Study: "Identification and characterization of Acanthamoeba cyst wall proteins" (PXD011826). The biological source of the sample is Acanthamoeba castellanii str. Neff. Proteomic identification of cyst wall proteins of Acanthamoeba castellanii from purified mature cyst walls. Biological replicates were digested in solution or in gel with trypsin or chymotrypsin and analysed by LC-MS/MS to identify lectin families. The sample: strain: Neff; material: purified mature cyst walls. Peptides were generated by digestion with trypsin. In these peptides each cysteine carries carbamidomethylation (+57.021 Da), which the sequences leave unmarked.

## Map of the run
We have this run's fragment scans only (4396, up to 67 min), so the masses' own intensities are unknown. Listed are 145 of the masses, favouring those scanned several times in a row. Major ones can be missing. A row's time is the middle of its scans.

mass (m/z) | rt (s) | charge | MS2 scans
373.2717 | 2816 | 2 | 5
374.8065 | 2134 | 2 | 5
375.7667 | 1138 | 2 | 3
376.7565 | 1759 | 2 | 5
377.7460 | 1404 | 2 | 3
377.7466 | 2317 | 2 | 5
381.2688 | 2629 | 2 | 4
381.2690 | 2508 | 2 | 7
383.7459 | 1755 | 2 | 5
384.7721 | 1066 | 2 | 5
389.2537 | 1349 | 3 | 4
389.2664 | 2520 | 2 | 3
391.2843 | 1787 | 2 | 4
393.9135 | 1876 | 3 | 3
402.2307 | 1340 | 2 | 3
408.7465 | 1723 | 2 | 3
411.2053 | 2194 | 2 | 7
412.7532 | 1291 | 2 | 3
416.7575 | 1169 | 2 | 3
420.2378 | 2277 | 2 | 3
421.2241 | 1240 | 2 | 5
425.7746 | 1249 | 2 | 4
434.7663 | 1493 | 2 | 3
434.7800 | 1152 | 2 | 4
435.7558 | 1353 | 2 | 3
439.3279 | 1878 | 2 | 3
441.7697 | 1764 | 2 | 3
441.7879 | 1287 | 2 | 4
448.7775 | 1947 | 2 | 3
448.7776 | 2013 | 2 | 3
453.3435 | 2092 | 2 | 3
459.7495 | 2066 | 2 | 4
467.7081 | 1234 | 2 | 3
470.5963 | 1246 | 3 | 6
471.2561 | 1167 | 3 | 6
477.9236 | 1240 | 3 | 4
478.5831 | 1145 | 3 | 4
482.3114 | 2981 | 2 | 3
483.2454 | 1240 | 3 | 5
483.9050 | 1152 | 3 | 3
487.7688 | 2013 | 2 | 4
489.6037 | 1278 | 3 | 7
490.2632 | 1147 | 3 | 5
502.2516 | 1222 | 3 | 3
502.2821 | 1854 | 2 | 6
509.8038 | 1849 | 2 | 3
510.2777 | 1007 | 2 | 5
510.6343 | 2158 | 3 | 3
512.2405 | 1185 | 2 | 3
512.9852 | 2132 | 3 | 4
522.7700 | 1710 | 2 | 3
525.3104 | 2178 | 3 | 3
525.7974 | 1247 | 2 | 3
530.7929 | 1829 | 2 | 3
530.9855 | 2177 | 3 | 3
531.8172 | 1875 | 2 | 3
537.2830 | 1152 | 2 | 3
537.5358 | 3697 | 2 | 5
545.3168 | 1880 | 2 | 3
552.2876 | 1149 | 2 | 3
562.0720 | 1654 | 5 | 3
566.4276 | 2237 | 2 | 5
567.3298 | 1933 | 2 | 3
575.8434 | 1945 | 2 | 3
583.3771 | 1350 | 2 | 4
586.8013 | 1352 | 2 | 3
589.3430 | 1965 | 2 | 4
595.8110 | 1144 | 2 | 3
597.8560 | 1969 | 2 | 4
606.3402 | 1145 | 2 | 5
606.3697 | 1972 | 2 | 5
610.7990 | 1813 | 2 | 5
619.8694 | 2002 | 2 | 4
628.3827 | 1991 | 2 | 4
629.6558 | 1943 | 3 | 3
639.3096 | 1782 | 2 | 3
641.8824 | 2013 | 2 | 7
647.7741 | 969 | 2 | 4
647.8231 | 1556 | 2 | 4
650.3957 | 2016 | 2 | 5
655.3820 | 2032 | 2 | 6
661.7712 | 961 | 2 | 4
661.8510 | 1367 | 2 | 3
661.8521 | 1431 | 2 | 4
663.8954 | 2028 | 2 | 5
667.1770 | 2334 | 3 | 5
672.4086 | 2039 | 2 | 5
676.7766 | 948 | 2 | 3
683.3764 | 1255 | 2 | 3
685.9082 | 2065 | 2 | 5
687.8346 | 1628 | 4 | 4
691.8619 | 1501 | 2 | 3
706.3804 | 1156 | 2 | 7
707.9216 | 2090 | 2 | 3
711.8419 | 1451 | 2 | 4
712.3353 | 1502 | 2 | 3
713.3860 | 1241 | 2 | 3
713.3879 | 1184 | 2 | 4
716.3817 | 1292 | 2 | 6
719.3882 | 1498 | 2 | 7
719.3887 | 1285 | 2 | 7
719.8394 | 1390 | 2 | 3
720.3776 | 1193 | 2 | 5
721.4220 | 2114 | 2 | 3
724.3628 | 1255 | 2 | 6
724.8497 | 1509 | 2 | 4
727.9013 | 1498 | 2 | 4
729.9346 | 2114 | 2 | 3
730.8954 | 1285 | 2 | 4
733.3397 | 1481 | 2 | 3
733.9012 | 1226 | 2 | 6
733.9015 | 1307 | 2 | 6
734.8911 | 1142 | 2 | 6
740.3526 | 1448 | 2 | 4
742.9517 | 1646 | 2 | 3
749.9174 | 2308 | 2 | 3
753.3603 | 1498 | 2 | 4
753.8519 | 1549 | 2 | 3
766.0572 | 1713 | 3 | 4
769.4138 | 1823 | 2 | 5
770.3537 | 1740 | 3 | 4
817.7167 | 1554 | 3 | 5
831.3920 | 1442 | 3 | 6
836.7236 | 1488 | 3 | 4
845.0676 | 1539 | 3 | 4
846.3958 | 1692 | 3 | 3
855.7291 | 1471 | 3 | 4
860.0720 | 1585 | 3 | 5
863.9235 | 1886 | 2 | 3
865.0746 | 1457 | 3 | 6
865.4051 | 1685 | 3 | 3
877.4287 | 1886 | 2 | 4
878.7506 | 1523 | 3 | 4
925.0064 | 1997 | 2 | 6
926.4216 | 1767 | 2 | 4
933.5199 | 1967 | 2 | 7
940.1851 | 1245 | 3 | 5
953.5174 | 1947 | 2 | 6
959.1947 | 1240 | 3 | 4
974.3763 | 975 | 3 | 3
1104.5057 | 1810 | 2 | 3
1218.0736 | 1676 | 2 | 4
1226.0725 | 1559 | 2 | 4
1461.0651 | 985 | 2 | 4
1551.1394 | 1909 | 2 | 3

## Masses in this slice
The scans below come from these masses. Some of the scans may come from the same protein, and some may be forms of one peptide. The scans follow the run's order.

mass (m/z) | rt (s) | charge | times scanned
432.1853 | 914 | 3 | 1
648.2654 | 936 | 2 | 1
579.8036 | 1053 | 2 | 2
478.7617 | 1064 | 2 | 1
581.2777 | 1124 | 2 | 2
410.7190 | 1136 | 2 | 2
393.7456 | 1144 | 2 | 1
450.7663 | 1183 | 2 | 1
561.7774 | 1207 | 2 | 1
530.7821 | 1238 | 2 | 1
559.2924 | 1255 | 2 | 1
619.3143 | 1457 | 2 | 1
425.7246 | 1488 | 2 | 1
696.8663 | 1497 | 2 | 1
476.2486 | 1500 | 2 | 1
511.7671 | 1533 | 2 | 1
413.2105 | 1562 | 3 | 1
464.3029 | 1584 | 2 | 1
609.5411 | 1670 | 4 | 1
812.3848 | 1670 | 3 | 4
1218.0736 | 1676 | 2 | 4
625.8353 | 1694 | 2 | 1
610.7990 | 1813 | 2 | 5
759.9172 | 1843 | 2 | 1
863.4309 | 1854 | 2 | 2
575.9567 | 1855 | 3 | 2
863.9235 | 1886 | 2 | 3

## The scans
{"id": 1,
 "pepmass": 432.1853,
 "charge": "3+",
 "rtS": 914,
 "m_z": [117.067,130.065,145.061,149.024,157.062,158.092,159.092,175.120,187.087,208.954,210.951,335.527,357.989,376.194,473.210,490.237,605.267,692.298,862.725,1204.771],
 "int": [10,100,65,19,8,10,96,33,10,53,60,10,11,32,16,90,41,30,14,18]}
Peaks accounted for:
117.067	a2
145.061	b2
158.092	y1-NH3
159.092	imm W
175.120	y1
376.194	y3
473.210	y4-NH3
490.237	y4
605.267	y5
692.298	y6
Peptide call: SGAGGSWSDNSNR - very high

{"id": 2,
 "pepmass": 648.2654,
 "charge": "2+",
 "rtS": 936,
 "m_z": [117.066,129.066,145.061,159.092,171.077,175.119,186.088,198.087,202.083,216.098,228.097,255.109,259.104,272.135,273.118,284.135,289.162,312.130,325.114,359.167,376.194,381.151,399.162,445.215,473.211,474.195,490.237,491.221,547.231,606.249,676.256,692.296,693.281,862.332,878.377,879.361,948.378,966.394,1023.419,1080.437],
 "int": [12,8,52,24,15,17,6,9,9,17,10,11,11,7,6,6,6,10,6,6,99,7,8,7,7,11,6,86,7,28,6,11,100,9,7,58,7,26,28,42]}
Relative to scan 1, the neutral mass is about 0.98 Da heavier. The peaks in common include that scan's b2, y1 and y3. Shifted by that mass: scan 1's y4 to 491.221, y5 to 606.249, y6 to 693.281.
Peaks accounted for:
117.066	a2
129.066	internal GA
145.061	b2
159.092	imm W
175.119	y1
186.088	internal GAG
198.087	b3-H2O
202.083	internal SN
216.098	b3
255.109	b4-H2O
272.135	y2-NH3
273.118	b4
289.162	y2
312.130	b5-H2O
359.167	y3-NH3
376.194	y3
399.162	b6-H2O
473.211	y4-H2O
474.195	y4-NH3
491.221	y4
606.249	y5
676.256	y6-NH3
693.281	y6
862.332	y7-NH3
879.361	y7
948.378	y8-H2O
966.394	y8
1023.419	y9
1080.437	y10
Peptide call: SGAGGSWSDN[Deamidated]SNR - very high

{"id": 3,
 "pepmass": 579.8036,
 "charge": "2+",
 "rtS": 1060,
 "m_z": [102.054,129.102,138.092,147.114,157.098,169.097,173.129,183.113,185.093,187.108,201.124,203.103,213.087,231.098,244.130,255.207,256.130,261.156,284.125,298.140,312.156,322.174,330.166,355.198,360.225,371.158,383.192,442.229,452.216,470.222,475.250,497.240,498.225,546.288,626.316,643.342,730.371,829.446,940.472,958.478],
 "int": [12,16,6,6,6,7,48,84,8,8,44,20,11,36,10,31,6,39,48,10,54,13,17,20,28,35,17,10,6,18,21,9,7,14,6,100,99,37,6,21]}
Peaks accounted for:
102.054	imm E
129.102	y1-H2O
147.114	y1
157.098	internal SP-CO
169.097	internal PA
173.129	a2
183.113	b2-H2O
185.093	internal SP
187.108	internal VS
201.124	b2
203.103	internal TE-CO
213.087	internal TE-H2O
231.098	internal TE
244.130	y2-NH3
256.130	internal SPA
261.156	y2
284.125	internal PAD
312.156	b3-H2O
322.174	y6++
330.166	b3
355.198	internal VSPA
360.225	y3
371.158	internal SPAD
383.192	internal PADV
475.250	y4
497.240	internal PADVN
546.288	y5
626.316	y6-NH3
643.342	y6
730.371	y7
829.446	y8
940.472	y9-H2O
958.478	y9
Peptide call: VTEVSPADVNK - very high

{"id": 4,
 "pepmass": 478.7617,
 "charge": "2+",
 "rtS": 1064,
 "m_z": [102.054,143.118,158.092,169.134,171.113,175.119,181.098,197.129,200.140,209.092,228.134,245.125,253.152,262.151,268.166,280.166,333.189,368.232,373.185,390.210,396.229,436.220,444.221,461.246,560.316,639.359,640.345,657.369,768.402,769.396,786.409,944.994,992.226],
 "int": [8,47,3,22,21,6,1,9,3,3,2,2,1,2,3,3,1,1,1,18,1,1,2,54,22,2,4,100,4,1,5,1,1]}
Peaks accounted for:
102.054	imm E
143.118	a2
158.092	y1-NH3
169.134	internal PV-CO
171.113	b2
175.119	y1
197.129	internal PV
228.134	internal VAG
245.125	y2-NH3
262.151	y2
268.166	internal PVA
333.189	y3
373.185	y4-NH3
390.210	y4
444.221	y5-NH3
461.246	y5
560.316	y6
639.359	y7-H2O
640.345	y7-NH3
657.369	y7
768.402	y8-H2O
786.409	y8
Peptide call: GLEPVAGASR - very high

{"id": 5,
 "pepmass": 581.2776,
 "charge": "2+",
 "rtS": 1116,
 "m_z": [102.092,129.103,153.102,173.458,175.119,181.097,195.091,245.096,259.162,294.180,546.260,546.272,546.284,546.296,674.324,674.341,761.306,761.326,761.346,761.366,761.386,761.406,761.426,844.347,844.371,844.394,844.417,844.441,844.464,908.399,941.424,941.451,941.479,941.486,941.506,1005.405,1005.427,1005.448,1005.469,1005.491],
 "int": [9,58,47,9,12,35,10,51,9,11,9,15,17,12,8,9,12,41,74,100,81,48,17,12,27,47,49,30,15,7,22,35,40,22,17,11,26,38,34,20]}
Peaks accounted for:
129.103	a2
175.119	y1
546.284	y4
674.341	y5
761.366	y6
908.399	y7
1005.448	y8
Peptide call: GVPM[Oxidation]SQWNAR - very high

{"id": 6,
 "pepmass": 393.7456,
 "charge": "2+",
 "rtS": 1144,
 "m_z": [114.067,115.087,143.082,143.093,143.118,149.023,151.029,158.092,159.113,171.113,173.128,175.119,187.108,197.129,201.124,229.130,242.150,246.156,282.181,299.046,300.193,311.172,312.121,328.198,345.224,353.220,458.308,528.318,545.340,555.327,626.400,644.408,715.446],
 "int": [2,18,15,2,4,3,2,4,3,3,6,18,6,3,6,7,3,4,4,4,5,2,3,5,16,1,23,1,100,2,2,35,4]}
Peaks accounted for:
115.087	a2
143.082	b2
143.118	internal AV-CO
158.092	y1-NH3
159.113	internal VS-CO
171.113	internal AV
173.128	internal SI-CO
175.119	y1
187.108	internal VS
201.124	internal SI
229.130	y2-NH3
242.150	b3
246.156	y2
282.181	internal VSI-H2O
300.193	internal VSI
311.172	b4-H2O
328.198	y3-NH3
345.224	y3
458.308	y4
528.318	y5-NH3
545.340	y5
626.400	y6-H2O
644.408	y6
715.446	y7
Peptide call: AAVSIVAR - very high

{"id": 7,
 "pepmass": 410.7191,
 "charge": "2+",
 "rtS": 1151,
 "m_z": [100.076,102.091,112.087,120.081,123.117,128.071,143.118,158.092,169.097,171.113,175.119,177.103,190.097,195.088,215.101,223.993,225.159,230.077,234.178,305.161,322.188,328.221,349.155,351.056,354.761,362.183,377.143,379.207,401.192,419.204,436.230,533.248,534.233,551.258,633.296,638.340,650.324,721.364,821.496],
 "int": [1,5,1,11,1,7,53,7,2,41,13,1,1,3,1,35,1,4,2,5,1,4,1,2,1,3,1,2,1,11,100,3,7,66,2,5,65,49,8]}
Peaks accounted for:
112.087	imm R-NH3
120.081	imm F
143.118	a2
158.092	y1-NH3
171.113	b2
175.119	y1
215.101	internal VN[Deamidated]
230.077	internal N[Deamidated]GG
305.161	y2-NH3
322.188	y2
362.183	y3-NH3
377.143	internal N[Deamidated]GGF
379.207	y3
419.204	y4-NH3
436.230	y4
534.233	y5-NH3
551.258	y5
633.296	y6-NH3
650.324	y6
721.364	y7
Peptide call: VAVN[Deamidated]GGFR - very high

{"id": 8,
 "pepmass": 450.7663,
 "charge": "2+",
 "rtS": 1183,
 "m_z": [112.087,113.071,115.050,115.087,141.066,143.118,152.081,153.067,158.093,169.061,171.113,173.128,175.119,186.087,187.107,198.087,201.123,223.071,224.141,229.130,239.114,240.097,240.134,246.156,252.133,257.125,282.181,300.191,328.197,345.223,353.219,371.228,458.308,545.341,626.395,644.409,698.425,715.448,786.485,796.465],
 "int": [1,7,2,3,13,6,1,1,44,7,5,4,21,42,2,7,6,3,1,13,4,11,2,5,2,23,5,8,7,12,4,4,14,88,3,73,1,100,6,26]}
Compared with scan 6, the neutral mass is about 114.04 Da heavier. Shared peaks include that scan's y1, y2, y3, y4, y5, y6 and y7. Shifted by that mass: scan 6's b2 to 257.125 (b3 here).
Peaks accounted for:
112.087	imm R-NH3
143.118	internal AV-CO
158.093	a2
169.061	b2-NH3
171.113	internal AV
173.128	internal SI-CO
175.119	y1
186.087	b2
187.107	internal VS
201.123	internal SI
229.130	a3
239.114	b3-H2O
240.097	b3-NH3
246.156	y2
257.125	b3
282.181	internal VSI-H2O
300.191	internal VSI
328.197	y3-NH3
345.223	y3
371.228	internal AVSI
458.308	y4
545.341	y5
626.395	y6-H2O
644.409	y6
698.425	y7-NH3
715.448	y7
786.485	y8
Peptide call: NAAVSIVAR - very high

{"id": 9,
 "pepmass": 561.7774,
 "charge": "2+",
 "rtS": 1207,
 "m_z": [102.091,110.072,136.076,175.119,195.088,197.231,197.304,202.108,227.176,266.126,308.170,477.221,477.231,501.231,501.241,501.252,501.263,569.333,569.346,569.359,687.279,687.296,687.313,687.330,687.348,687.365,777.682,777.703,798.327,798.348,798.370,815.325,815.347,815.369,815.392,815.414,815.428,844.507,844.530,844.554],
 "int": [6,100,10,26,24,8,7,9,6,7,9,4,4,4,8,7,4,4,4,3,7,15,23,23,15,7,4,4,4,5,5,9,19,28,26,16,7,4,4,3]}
Peaks accounted for:
110.072	imm H
136.076	imm Y
175.119	y1
195.088	internal GH
266.126	internal HQ
308.170	b3
501.241	y3
687.330	y4
798.348	y5-NH3
815.392	y5
Peptide call: IGHQWYYR - high

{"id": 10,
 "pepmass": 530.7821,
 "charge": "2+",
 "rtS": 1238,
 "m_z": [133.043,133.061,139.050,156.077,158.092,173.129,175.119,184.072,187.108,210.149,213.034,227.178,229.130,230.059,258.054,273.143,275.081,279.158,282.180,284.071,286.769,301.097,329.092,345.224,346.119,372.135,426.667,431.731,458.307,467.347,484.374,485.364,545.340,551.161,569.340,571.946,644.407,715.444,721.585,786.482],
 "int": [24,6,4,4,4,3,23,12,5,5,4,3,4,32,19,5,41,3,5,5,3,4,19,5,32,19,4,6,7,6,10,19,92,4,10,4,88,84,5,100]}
Against scan 8, the neutral mass is about 160.03 Da heavier. Shared peaks include that scan's y1, y3, y4, y5, y6, y7 and y8. Shifted by that mass: scan 8's b2 to 346.119 (b3 here).
Peaks accounted for:
133.043	a1
158.092	y1-NH3
175.119	y1
187.108	internal VS
229.130	y2-NH3
258.054	b2-NH3
275.081	b2
329.092	b3-NH3
345.224	y3
346.119	b3
458.307	y4
545.340	y5
644.407	y6
715.444	y7
786.482	y8
Peptide call: CNAAVSIVAR - very high

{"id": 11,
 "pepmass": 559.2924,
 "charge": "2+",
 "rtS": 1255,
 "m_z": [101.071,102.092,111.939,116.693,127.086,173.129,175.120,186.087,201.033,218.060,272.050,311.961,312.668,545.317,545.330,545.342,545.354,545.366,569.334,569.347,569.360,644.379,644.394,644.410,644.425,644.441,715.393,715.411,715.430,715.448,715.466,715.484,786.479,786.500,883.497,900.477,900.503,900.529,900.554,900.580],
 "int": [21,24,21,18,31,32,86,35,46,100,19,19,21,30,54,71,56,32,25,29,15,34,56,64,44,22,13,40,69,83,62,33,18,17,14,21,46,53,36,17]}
Relative to scan 10, this peptide measures about 57.02 Da heavier. Shared peaks include that scan's y1, y5, y6, y7 and y8.
Peaks accounted for:
175.120	y1
218.060	b2
545.342	y5
644.410	y6
715.448	y7
786.479	y8
883.497	y9-NH3
900.529	y9
Peptide call: GCNAAVSIVAR - very high

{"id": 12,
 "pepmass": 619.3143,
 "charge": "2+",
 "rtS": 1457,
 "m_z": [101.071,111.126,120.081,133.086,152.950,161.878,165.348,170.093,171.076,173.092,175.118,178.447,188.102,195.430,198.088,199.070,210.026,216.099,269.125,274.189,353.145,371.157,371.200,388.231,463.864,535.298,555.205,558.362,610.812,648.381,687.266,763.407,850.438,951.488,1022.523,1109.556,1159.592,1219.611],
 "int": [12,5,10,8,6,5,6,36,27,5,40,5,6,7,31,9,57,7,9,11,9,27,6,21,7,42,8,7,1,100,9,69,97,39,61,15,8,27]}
Peaks accounted for:
101.071	a1
120.081	imm F
173.092	internal AT
175.118	y1
188.102	a2
198.088	b2-H2O
199.070	b2-NH3
216.099	b2
269.125	b3-H2O
274.189	y2
371.157	b4-NH3
371.200	y3-NH3
388.231	y3
535.298	y4
648.381	y5
763.407	y6
850.438	y7
951.488	y8
1022.523	y9
1109.556	y10
Peptide call: QSATSDLFNVR - very high

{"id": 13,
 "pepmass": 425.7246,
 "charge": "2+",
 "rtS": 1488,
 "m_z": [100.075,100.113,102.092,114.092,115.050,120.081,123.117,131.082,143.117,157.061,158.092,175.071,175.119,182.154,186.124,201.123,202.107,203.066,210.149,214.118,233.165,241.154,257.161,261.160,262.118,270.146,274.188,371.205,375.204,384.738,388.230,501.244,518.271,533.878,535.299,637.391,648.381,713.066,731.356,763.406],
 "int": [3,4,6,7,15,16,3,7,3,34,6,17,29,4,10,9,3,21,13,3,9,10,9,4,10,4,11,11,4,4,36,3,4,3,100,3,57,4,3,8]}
Relative to scan 12, the neutral mass is about 387.18 Da lighter. Shared peaks include scan 12's y1, y2, y3, y4, y5 and y6.
Peaks accounted for:
120.081	imm F
158.092	y1-NH3
175.071	a2
175.119	y1
186.124	internal NV-CO
203.066	b2
214.118	internal NV
233.165	internal LF-CO
257.161	y2-NH3
261.160	internal LF
262.118	internal FN
274.188	y2
371.205	y3-NH3
375.204	internal LFN
388.230	y3
518.271	y4-NH3
535.299	y4
648.381	y5
763.406	y6
Peptide call: SDLFNVR - very high

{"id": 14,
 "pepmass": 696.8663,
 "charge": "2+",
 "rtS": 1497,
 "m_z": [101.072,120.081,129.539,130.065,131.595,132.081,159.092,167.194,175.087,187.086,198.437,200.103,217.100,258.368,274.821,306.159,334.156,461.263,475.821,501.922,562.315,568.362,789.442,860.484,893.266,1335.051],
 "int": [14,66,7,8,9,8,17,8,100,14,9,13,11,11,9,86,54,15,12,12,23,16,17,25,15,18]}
Peaks accounted for:
101.072	imm Q
120.081	imm F
159.092	imm W
200.103	internal AQ
306.159	a2
334.156	b2
461.263	y4
562.315	y5
789.442	y7
860.484	y8
Peptide call: FWAQAVQTSVQK - high

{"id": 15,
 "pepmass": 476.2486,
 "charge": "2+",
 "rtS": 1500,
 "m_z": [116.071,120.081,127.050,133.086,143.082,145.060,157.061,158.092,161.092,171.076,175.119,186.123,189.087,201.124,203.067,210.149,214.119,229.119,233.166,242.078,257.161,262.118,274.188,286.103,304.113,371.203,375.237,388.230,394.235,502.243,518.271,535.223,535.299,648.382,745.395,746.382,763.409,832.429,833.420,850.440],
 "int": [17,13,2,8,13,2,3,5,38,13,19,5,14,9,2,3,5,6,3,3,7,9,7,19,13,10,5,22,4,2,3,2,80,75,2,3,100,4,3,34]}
Compared with scan 13, the neutral mass is about 101.05 Da heavier. Recurring here: that scan's y1, y2, y3, y4, y5 and y6. Shifted by that mass: that scan's b2 to 304.113 (b3 here).
Peaks accounted for:
120.081	imm F
158.092	y1-NH3
161.092	a2
171.076	b2-H2O
175.119	y1
186.123	internal NV-CO
189.087	b2
201.124	internal DL-CO
203.067	internal SD
214.119	internal NV
229.119	internal DL
257.161	y2-NH3
262.118	internal FN
274.188	y2
286.103	b3-H2O
304.113	b3
371.203	y3-NH3
388.230	y3
518.271	y4-NH3
535.299	y4
648.382	y5
745.395	y6-H2O
746.382	y6-NH3
763.409	y6
832.429	y7-H2O
833.420	y7-NH3
850.440	y7
Peptide call: TSDLFNVR - very high

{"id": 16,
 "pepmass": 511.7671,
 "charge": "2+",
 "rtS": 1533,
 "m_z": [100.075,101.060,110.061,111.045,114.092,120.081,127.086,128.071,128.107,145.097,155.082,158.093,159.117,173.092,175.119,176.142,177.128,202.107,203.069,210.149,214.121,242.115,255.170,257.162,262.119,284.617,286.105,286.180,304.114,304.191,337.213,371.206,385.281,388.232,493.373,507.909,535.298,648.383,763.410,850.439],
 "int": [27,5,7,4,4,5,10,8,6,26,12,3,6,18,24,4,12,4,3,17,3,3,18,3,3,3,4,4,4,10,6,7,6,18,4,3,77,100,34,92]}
Compared with scan 15, this peptide measures about 71.04 Da heavier. Recurring here: that scan's y1, y3, y4, y5, y6 and y7.
Peaks accounted for:
120.081	imm F
145.097	a2
155.082	b2-H2O
158.093	y1-NH3
173.092	b2
175.119	y1
214.121	internal NV
242.115	b3-H2O
257.162	y2-NH3
262.119	internal FN
286.105	internal TSD-H2O
304.114	internal TSD
371.206	y3-NH3
388.232	y3
535.298	y4
648.383	y5
763.410	y6
850.439	y7
Peptide call: ATSDLFNVR - very high

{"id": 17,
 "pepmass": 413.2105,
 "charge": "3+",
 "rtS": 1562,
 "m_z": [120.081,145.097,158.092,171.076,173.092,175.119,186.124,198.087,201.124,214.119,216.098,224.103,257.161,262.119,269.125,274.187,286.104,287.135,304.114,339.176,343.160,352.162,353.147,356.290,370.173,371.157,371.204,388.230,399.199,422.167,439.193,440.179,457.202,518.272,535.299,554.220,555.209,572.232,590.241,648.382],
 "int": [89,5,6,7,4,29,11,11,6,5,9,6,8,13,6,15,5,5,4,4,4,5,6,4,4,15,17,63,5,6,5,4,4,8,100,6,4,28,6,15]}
The same neutral mass as scan 12, at another charge, but 2 min later. Shared peaks include scan 12's b2, y1, y2, y3, y4 and y5.
Peaks accounted for:
120.081	imm F
145.097	internal AT-CO
158.092	y1-NH3
173.092	internal AT
175.119	y1
186.124	internal NV-CO
198.087	b2-H2O
214.119	internal NV
216.098	b2
257.161	y2-NH3
262.119	internal FN
269.125	b3-H2O
274.187	y2
286.104	internal TSD-H2O
287.135	b3
304.114	internal TSD
370.173	b4-H2O
371.157	b4-NH3
371.204	y3-NH3
388.230	y3
457.202	b5-H2O
518.272	y4-NH3
535.299	y4
572.232	b6-H2O
590.241	b6
648.382	y5
Peptide call: QSATSDLFNVR - very high

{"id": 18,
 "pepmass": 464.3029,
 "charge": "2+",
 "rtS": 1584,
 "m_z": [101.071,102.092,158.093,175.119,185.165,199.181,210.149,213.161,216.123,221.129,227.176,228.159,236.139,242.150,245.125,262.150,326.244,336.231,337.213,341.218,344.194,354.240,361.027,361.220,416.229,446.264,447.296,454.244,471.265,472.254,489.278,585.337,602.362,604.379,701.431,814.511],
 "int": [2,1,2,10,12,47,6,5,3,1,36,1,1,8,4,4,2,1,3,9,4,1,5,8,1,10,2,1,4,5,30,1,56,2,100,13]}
Peaks accounted for:
101.071	imm Q
158.093	y1-NH3
175.119	y1
185.165	internal LV-CO
199.181	a2
213.161	internal LV
227.176	b2
236.139	y4-H2O++
242.150	internal IQ
245.125	y2-NH3
262.150	y2
326.244	b3
341.218	internal VIQ
344.194	y3-NH3
361.220	y3
471.265	y4-H2O
472.254	y4-NH3
489.278	y4
585.337	y5-NH3
602.362	y5
701.431	y6
814.511	y7
Peptide call: LLVIQVSR - very high

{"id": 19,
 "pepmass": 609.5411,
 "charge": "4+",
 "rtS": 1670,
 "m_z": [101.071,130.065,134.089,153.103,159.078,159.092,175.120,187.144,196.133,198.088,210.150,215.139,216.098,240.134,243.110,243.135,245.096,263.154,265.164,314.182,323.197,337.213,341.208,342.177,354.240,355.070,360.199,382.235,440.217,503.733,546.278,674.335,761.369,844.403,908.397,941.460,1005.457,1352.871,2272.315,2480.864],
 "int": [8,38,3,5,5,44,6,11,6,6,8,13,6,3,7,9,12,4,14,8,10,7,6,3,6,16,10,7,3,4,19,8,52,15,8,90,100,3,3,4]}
Peaks accounted for:
101.071	imm Q
159.078	internal SA
159.092	imm W
175.120	y1
198.088	internal QS-H2O
215.139	a2
216.098	internal QS
243.110	internal NGA
243.135	b2
245.096	internal PM[Oxidation]
360.199	y3
440.217	b4-H2O
546.278	y4
674.335	y5
761.369	y6
844.403	y7-CH4SO
908.397	y7
941.460	y8-CH4SO
1005.457	y8
Peptide call: IEQSLGSAWNGAGGVPM[Oxidation]SQWNAR picked at isotope +3 - low / IEQSLGSAWN[Deamidated]GAGGVPM[Oxidation]SQWNAR picked at isotope +2 - low
A deamidated peptide is hard to tell from a heavier isotope of the unmodified one.

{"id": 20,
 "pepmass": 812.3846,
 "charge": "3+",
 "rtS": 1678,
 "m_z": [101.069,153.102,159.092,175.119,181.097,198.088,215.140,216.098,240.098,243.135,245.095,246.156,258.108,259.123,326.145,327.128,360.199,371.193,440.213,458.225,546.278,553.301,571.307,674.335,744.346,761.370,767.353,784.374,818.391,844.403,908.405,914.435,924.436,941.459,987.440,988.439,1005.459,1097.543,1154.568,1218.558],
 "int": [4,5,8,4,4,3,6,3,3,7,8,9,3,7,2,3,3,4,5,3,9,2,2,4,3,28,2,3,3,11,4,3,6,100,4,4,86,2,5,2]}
Peaks accounted for:
159.092	imm W
175.119	y1
198.088	internal QS-H2O
215.140	a2
216.098	internal QS
240.098	internal EQ-H2O
243.135	b2
245.095	internal PM[Oxidation]
246.156	y2
258.108	internal EQ
360.199	y3
371.193	b3
440.213	b4-H2O
458.225	b4
546.278	y4
553.301	b5-H2O
571.307	b5
674.335	y5
744.346	y6-NH3
761.370	y6
844.403	y7-CH4SO
908.405	y7
941.459	y8-CH4SO
987.440	y8-H2O
988.439	y8-H2O 13C
1005.459	y8
1097.543	y10-CH4SO
1154.568	y11-CH4SO
1218.558	y11
Peptide call: IEQSLGSAWN[Deamidated]GAGGVPM[Oxidation]SQWNAR picked at isotope +2 - moderate / IEQSLGSAWNGAGGVPM[Oxidation]SQWNAR picked at isotope +3 - very low
A deamidated peptide is hard to tell from a heavier isotope of the unmodified one.

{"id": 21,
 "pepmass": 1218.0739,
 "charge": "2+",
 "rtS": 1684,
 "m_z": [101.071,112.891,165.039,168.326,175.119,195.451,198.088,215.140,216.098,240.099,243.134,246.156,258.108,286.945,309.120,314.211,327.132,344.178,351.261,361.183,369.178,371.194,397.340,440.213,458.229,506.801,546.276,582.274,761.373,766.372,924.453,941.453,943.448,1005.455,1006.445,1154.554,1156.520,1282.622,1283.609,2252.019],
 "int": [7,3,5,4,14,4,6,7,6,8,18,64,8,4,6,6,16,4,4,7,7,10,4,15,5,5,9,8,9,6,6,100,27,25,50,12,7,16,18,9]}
Peaks accounted for:
101.071	imm Q
175.119	y1
198.088	internal GSA-H2O
215.140	a2
216.098	internal GSA
243.134	b2
246.156	y2
361.183	y3
371.194	b3
440.213	b4-H2O
458.229	b4
1006.445	y8
1283.609	y13-CH4SO
Peptide call: IEQSLGSAWNGAGGVPM[Oxidation]SQWN[Deamidated]AR picked at isotope +2 - moderate / IEQSLGSAWN[Deamidated]GAGGVPM[Oxidation]SQWNAR picked at isotope +2 - very low / IEQSLGSAWNGAGGVPM[Oxidation]SQWNAR picked at isotope +3 - very low
A deamidated peptide is hard to tell from a heavier isotope of the unmodified one.

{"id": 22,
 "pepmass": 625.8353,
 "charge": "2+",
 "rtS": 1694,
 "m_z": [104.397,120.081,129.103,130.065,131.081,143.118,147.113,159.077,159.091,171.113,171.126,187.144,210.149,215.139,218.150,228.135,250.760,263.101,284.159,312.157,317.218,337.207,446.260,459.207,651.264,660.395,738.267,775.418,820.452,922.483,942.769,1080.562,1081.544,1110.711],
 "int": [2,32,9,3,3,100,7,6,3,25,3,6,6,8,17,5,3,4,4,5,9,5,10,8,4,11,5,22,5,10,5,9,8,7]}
Peaks accounted for:
120.081	imm F
129.103	y1-H2O
131.081	internal GT-CO
143.118	a2
147.113	y1
159.077	internal GT
171.113	b2
187.144	internal TL-CO
215.139	internal TL
218.150	y2
228.135	b3
263.101	internal FD
317.218	y3
446.260	y4
459.207	internal DTLE
660.395	y6
775.418	y7
922.483	y8
1080.562	y10
Peptide call: GIGTFDTLEVAK - very high

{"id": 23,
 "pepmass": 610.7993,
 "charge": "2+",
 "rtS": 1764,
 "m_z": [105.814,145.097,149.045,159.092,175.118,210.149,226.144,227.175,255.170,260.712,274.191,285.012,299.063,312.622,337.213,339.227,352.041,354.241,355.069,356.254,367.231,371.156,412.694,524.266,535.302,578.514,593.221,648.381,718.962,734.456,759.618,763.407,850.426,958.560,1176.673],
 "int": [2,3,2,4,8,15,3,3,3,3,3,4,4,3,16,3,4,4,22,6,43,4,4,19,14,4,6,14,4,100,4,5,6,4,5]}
Compared with scan 17, the neutral mass is about 17.03 Da lighter. Shared peaks include that scan's y1, y2, y4 and y5.
Peaks accounted for:
175.118	y1
274.191	y2
371.156	b4
535.302	y4
648.381	y5
763.407	y6
850.426	y7
Peptide call: [Gln->pyro-Glu]-QSATSDLFNVR - very high

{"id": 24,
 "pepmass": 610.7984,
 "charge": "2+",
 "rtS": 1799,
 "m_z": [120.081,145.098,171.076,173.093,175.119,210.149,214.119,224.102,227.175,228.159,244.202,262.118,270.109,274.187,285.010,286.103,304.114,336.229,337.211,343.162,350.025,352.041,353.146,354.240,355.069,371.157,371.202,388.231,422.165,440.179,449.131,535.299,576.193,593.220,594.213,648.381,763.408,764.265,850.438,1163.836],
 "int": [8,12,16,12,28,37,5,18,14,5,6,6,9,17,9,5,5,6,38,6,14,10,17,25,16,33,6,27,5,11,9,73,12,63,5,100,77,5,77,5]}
Same precursor as scan 23. The peaks in common include that scan's b4, y1, y2, y4, y5, y6 and y7.
Peaks accounted for:
120.081	imm F
145.098	internal AT-CO
171.076	a2
173.093	internal AT
175.119	y1
214.119	internal NV
262.118	internal FN
270.109	b3
274.187	y2
286.103	internal TSD-H2O
304.114	internal TSD
343.162	a4
353.146	b4-H2O
371.157	b4
371.202	y3-NH3
388.231	y3
440.179	b5-H2O
535.299	y4
648.381	y5
763.408	y6
850.438	y7
Peptide call: [Gln->pyro-Glu]-QSATSDLFNVR - very high

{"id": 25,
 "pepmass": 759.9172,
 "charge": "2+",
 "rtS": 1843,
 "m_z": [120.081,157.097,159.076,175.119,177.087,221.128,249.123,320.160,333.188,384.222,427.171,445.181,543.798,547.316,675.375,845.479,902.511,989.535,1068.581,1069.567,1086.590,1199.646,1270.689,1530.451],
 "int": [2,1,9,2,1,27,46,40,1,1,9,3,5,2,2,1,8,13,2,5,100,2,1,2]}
Peaks accounted for:
120.081	imm F
159.076	internal SA
175.119	y1
221.128	a2
249.123	b2
320.160	b3
333.188	y3
543.798	y11++
547.316	y5
675.375	y6
845.479	y8
902.511	y9
989.535	y10
1068.581	y11-H2O
1069.567	y11-NH3
1086.590	y11
Peptide call: TFALPSGGLQTLSAR - very high

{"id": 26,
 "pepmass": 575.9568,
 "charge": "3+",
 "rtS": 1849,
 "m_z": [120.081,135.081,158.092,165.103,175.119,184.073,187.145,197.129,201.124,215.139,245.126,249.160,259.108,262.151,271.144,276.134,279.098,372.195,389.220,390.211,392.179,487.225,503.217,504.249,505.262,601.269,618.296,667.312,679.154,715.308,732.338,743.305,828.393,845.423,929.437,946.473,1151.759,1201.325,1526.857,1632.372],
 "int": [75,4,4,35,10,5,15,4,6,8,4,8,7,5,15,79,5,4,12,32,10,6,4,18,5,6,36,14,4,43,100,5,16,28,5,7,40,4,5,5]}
Peaks accounted for:
120.081	imm F
158.092	y1-NH3
175.119	y1
187.145	internal IT-CO
197.129	internal IT-H2O
215.139	internal IT
245.126	y2-NH3
259.108	b2-NH3
262.151	y2
276.134	b2
279.098	internal YD
372.195	b3-NH3
389.220	b3
390.211	y4
392.179	internal IYD
487.225	y5-NH3
504.249	y5
505.262	internal IYDI
601.269	y6-NH3
618.296	y6
667.312	b5
715.308	y7-NH3
732.338	y7
828.393	y8-NH3
845.423	y8
929.437	y9-NH3
946.473	y9
Peptide call: FQIYDITLNNNGASR - very high

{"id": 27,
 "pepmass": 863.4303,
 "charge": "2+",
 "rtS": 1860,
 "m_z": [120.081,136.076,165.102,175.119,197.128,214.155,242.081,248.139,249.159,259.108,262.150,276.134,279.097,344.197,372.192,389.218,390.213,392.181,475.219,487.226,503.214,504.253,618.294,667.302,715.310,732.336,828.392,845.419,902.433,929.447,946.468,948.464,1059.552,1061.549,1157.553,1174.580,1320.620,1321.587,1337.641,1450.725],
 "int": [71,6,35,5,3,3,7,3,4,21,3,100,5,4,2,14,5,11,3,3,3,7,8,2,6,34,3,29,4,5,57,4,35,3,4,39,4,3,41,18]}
Same neutral mass as scan 26, at another charge and at about the same time. Shared peaks include that scan's y1, y2, y4, y5, y6, y7, y8 and y9.
Peaks accounted for:
120.081	imm F
136.076	imm Y
175.119	y1
248.139	a2
259.108	b2-NH3
262.150	y2
276.134	b2
279.097	internal YD
372.192	b3-NH3
389.218	b3
390.213	y4
392.181	internal IYD
487.226	y5-NH3
504.253	y5
618.294	y6
667.302	b5
715.310	y7-NH3
732.336	y7
828.392	y8-NH3
845.419	y8
929.447	y9-NH3
946.468	y9
1059.552	y10
1157.553	y11-NH3
1174.580	y11
1320.620	y12-NH3
1337.641	y12
1450.725	y13
Peptide call: FQIYDITLNNNGASR - very high

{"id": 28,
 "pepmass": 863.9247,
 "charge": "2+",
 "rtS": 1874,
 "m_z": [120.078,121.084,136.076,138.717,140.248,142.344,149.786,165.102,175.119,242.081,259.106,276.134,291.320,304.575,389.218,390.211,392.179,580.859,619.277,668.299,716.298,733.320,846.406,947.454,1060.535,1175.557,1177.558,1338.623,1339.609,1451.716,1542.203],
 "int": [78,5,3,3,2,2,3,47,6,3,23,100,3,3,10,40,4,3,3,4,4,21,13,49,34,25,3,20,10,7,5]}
Against scan 26, the neutral mass is about 0.99 Da heavier. Shared peaks include scan 26's b2, b3, y1 and y4. Shifted by that mass: that scan's y6 to 619.277, y7 to 733.320, y8 to 846.406, y9 to 947.454.
Peaks accounted for:
120.078	imm F
136.076	imm Y
175.119	y1
259.106	b2-NH3
276.134	b2
389.218	b3
390.211	y4
392.179	internal IYD
619.277	y6
716.298	y7-NH3
733.320	y7
846.406	y8
947.454	y9
1060.535	y10
1175.557	y11
1338.623	y12
1451.716	y13
Peptide call: FQIYDITLNNN[Deamidated]GASR - very high

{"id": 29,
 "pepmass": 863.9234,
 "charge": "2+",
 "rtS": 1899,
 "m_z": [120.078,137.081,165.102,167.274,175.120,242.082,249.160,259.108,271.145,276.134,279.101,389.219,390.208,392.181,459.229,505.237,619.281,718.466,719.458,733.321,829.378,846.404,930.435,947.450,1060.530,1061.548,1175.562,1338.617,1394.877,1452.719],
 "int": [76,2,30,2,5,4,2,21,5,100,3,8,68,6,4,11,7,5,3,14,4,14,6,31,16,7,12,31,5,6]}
The same precursor as scan 28 and at about the same time. Recurring here: that scan's y4, y6, y7, y8, y9, y10, y11 and y12.
Peaks accounted for:
120.078	imm F
175.120	y1
259.108	b2-NH3
276.134	b2
389.219	b3
390.208	y4
392.181	internal IYD
505.237	y5
619.281	y6
733.321	y7
829.378	y8-NH3
846.404	y8
930.435	y9-NH3
947.450	y9
1060.530	y10
1175.562	y11
1338.617	y12
Peptide call: FQIYDITLNNN[Deamidated]GASR - very high

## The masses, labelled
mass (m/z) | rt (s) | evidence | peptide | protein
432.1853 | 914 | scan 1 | SGAGGSWSDNSNR | Carbohydrate binding domain cbm49 protein (L8GSU2)
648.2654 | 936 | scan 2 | SGAGGSWSDN[Deamidated]SNR | Carbohydrate binding domain cbm49 protein (L8GSU2)
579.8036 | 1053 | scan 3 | VTEVSPADVNK | Choice-of-anchor A domain-containing protein (L8GRM4)
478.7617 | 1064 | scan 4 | GLEPVAGASR | Carbohydrate binding domain cbm49 protein (L8GK98)
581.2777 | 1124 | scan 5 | GVPM[Oxidation]SQWNAR | Carbohydrate binding domain cbm49 protein (L8GK98)
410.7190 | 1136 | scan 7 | VAVN[Deamidated]GGFR | Choice-of-anchor A domain-containing protein (L8GRM4)
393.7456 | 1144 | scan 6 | AAVSIVAR | Carbohydrate binding domain cbm49 protein (L8GK98)
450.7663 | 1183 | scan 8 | NAAVSIVAR | Carbohydrate binding domain cbm49 protein (L8GK98)
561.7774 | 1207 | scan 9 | IGHQWYYR | Uncharacterized protein (L8GJH8)
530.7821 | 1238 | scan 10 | CNAAVSIVAR | Carbohydrate binding domain cbm49 protein (L8GK98)
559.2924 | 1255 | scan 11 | GCNAAVSIVAR | Carbohydrate binding domain cbm49 protein (L8GK98)
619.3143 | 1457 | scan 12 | QSATSDLFNVR | Carbohydrate binding domain cbm49 protein (L8GK98)
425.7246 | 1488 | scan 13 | SDLFNVR | Carbohydrate binding domain cbm49 protein (L8GK98)
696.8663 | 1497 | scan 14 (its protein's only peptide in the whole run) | FWAQAVQTSVQK | Uncharacterized protein (L8GRX4) (rests on one peptide)
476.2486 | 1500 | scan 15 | TSDLFNVR | Carbohydrate binding domain cbm49 protein (L8GK98)
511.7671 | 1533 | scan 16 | ATSDLFNVR | Carbohydrate binding domain cbm49 protein (L8GK98)
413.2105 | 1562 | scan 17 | QSATSDLFNVR | Carbohydrate binding domain cbm49 protein (L8GK98)
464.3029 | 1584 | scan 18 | LLVIQVSR | Uncharacterized protein (L8HMK1)
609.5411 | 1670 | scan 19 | IEQSLGSAWNGAGGVPM[Oxidation]SQWNAR picked at isotope +3 (uncertain) | Carbohydrate binding domain cbm49 protein (L8GK98)
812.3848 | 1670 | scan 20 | IEQSLGSAWN[Deamidated]GAGGVPM[Oxidation]SQWNAR picked at isotope +2 (uncertain) | Carbohydrate binding domain cbm49 protein (L8GK98)
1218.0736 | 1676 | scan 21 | IEQSLGSAWNGAGGVPM[Oxidation]SQWN[Deamidated]AR picked at isotope +2 (uncertain) | Carbohydrate binding domain cbm49 protein (L8GK98)
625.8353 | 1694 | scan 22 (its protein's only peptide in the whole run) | GIGTFDTLEVAK | Zinc finger protein (L8H071) (rests on one peptide)
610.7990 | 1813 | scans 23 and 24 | [Gln->pyro-Glu]-QSATSDLFNVR | Carbohydrate binding domain cbm49 protein (L8GK98)
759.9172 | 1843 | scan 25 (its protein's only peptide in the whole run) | TFALPSGGLQTLSAR | Uncharacterized protein (L8HEE2) (rests on one peptide)
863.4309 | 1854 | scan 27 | FQIYDITLNNNGASR | Carbohydrate binding domain cbm49 protein (L8GSU2)
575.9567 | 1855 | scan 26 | FQIYDITLNNNGASR | Carbohydrate binding domain cbm49 protein (L8GSU2)
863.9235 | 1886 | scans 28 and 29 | FQIYDITLNNN[Deamidated]GASR | Carbohydrate binding domain cbm49 protein (L8GSU2)

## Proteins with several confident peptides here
- Scans 1, 2, 26, 27, 28 and 29: 2 peptides of Carbohydrate binding domain cbm49 protein (ACA1_377670, L8GSU2). These scans cover residues 181-208 of its 280 residues.
- Scans 3 and 7: 2 peptides of Choice-of-anchor A domain-containing protein (ACA1_164810, L8GRM4). These scans cover residues 315-322 and 428-438 of its 532 residues.
- Scans 4, 5, 6, 8, 10, 11, 12, 13, 15, 16, 17, 19, 20, 21, 23 and 24: 11 peptides of Carbohydrate binding domain cbm49 protein (ACA1_245650, L8GK98). These scans cover residues 27-49, 77-86, 235-245 and 317-327 of its 431 residues.